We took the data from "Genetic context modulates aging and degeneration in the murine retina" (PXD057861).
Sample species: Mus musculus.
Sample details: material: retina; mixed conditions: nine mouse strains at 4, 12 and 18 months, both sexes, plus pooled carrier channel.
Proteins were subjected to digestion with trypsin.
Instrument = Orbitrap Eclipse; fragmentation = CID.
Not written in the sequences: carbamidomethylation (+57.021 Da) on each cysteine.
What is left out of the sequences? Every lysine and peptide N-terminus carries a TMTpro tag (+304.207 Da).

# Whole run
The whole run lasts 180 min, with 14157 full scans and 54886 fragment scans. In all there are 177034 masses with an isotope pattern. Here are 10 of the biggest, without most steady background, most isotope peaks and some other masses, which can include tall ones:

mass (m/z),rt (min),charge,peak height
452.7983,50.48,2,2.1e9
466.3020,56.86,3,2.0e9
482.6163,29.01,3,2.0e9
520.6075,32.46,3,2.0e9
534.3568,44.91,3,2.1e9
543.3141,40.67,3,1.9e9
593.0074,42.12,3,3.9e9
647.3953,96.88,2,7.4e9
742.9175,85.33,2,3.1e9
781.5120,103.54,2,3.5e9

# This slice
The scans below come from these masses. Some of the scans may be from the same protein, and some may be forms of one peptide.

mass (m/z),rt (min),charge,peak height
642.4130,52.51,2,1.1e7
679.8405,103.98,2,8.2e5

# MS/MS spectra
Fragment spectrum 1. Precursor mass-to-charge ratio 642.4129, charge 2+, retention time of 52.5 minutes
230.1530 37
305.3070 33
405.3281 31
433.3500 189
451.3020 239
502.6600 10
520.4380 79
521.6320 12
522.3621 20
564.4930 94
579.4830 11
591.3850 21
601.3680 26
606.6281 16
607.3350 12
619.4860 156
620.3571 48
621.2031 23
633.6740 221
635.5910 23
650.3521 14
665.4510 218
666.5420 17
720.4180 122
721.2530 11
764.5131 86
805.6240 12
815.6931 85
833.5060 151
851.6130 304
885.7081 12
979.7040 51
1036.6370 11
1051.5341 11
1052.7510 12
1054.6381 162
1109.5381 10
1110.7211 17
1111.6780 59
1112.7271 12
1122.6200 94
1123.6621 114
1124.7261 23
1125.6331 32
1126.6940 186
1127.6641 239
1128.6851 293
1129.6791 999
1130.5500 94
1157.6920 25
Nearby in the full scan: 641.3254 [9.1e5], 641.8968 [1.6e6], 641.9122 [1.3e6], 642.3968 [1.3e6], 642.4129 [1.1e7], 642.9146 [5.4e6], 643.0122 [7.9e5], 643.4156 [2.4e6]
Sequence: GTGSLLK (confidence 80%); SVAGTLK (confidence 15%)
Ion assignments, assuming the first:
ion	m/z
b4	607.3350
b5	720.4180
y4	764.5131
b6	833.5060

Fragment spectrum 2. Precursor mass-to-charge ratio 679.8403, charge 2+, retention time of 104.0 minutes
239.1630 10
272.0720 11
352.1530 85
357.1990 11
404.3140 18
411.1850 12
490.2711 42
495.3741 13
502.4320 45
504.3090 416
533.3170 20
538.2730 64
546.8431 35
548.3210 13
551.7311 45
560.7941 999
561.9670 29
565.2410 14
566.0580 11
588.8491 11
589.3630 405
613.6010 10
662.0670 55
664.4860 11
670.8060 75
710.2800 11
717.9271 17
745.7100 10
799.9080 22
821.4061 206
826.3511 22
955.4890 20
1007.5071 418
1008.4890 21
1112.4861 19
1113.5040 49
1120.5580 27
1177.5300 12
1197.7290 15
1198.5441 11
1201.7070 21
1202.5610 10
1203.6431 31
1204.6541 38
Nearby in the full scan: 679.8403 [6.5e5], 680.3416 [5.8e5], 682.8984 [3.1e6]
Sequence: VECGAWIGY (confidence 99%)
Protein: Beta-crystallin A1 (Cryba1, P02525)
Ion assignments:
ion	m/z
b2	533.3170
y4	538.2730
parent-H2O++	670.8060
b5	821.4061
y7	826.3511
b6	1007.5071
b7	1120.5580

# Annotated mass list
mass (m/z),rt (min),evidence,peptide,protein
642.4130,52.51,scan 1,GTGSLLK (uncertain),-
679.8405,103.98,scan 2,VECGAWIGY,Cryba1